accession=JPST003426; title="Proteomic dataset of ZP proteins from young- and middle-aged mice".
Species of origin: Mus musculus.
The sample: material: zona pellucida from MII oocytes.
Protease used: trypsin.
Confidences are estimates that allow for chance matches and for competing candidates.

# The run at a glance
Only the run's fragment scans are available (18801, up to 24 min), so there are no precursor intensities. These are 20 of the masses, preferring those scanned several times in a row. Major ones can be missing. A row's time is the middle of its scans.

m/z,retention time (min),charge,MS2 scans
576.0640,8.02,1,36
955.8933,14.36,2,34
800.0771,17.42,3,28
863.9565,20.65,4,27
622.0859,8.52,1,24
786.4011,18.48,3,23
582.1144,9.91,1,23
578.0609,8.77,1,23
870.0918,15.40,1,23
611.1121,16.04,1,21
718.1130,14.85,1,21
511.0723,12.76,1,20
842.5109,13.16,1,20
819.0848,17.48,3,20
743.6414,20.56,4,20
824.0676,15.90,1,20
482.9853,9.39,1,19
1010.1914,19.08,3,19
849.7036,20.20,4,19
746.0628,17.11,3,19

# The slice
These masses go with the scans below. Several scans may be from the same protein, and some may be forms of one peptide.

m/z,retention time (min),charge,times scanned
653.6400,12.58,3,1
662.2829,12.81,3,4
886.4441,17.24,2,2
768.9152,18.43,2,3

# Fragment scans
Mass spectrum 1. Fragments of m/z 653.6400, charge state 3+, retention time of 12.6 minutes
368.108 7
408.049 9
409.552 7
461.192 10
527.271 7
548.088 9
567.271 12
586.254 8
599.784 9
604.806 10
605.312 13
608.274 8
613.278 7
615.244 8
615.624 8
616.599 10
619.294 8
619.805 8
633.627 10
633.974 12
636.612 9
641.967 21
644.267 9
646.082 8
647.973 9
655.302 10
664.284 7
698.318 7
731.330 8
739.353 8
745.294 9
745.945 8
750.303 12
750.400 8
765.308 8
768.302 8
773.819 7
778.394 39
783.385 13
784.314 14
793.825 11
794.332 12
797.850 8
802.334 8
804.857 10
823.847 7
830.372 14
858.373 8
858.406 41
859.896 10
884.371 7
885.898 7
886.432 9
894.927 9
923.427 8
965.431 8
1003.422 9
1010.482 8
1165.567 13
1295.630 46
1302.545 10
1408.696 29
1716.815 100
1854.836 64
Best hit: NEC(+57.02)FLSH(+57.02)KDDSPDLPK [doubtful] / NEC(+57.02)FLSHK(+57.02)DDSPDLPK [doubtful]
Peak identities for the leading candidate:
886.43 y8
604.81 y10(2+)
1295.63 y11
1408.70 y12
778.39 y13(2+)
858.41 y14(2+)
615.62 y15(3+)
664.28 b5
858.37 b14(2+)
586.25 b9-17(2+)
605.31 y10(2+)+i

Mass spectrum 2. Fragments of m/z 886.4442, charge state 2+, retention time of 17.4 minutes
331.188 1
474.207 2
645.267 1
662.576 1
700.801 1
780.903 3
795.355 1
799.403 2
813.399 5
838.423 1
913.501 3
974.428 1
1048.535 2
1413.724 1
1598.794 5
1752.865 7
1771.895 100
Best hit: NPFDYLNGE(+57.02)YRAKK [doubtful] / NPFDYLNGEYRAK(+57.02)K [doubtful]
Peak identities for the leading candidate:
1413.72 y11
780.90 y12(2+)
474.21 b4
813.40 b13(2+)

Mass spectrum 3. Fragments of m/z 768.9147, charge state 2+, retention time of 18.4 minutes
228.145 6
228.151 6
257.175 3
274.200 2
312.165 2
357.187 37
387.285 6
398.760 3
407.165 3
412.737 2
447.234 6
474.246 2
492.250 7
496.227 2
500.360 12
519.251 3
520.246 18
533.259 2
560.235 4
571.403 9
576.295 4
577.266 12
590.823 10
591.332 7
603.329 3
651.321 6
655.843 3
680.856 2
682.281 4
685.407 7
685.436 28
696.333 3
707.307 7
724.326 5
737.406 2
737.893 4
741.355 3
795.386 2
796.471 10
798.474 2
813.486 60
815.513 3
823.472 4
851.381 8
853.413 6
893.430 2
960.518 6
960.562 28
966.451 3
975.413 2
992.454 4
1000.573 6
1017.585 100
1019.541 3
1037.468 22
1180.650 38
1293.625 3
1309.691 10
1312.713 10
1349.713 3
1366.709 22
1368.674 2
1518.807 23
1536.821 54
Best hit: (+57.02)-LGEYGFQNAILVR [tentative] / (+57.02)-LGEYGFQNALIVR [tentative]
Peak identities for the leading candidate:
500.36 y4
571.40 y5
685.44 y6
813.49 y7
960.56 y8
1017.59 y9
1180.65 y10
590.82 y10(2+)
1309.69 y11
1366.71 y12
520.25 b4
577.27 b5
724.33 b6
966.45 b8
1037.47 b9
796.47 y7-17
1000.57 y9-17
696.33 a6
1536.82 parent

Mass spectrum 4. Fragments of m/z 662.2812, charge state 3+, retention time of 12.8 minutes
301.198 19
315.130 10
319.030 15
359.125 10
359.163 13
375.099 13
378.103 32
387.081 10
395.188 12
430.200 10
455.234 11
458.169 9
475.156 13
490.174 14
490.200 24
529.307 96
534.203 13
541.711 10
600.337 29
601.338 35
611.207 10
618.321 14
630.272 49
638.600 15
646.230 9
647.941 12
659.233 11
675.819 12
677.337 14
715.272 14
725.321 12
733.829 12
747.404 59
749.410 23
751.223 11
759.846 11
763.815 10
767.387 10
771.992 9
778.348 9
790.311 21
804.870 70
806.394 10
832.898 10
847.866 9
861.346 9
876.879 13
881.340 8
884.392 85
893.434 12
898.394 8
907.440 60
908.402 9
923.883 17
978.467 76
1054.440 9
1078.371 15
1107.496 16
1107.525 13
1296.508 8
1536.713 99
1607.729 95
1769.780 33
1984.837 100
Best hit: (+57.02)-C(+57.02)C(+57.02)AADDKEAC(+57.02)FAVEGPK [tentative] / C(+57.02)C(+57.02)AAD(+57.02)DKEAC(+57.02)FAVEGPK [doubtful]
Peak identities for the leading candidate:
529.31 y5
600.34 y6
747.40 y7
907.44 y8
978.47 y9
1107.53 y10
675.82 y12(2+)
1536.71 y14
1607.73 y15
884.39 y16(2+)
759.85 y14-18(2+)
611.21 b10-17(2+)
1984.84 parent

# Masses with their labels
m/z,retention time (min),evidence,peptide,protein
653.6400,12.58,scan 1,NEC(+57.02)FLSH(+57.02)KDDSPDLPK (only a guess),"ALB of Bos taurus, a contaminant, if the peptide is right"
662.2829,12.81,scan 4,(+57.02)-C(+57.02)C(+57.02)AADDKEAC(+57.02)FAVEGPK (only a guess),"ALB of Bos taurus, a contaminant, if the peptide is right"
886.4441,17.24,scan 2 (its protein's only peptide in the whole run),NPFDYLNGE(+57.02)YRAKK (only a guess),"Esyt3, if the peptide is right (rests on one peptide)"
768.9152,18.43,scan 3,(+57.02)-LGEYGFQNAILVR (I or L uncertain),"ALB of Bos taurus, a contaminant"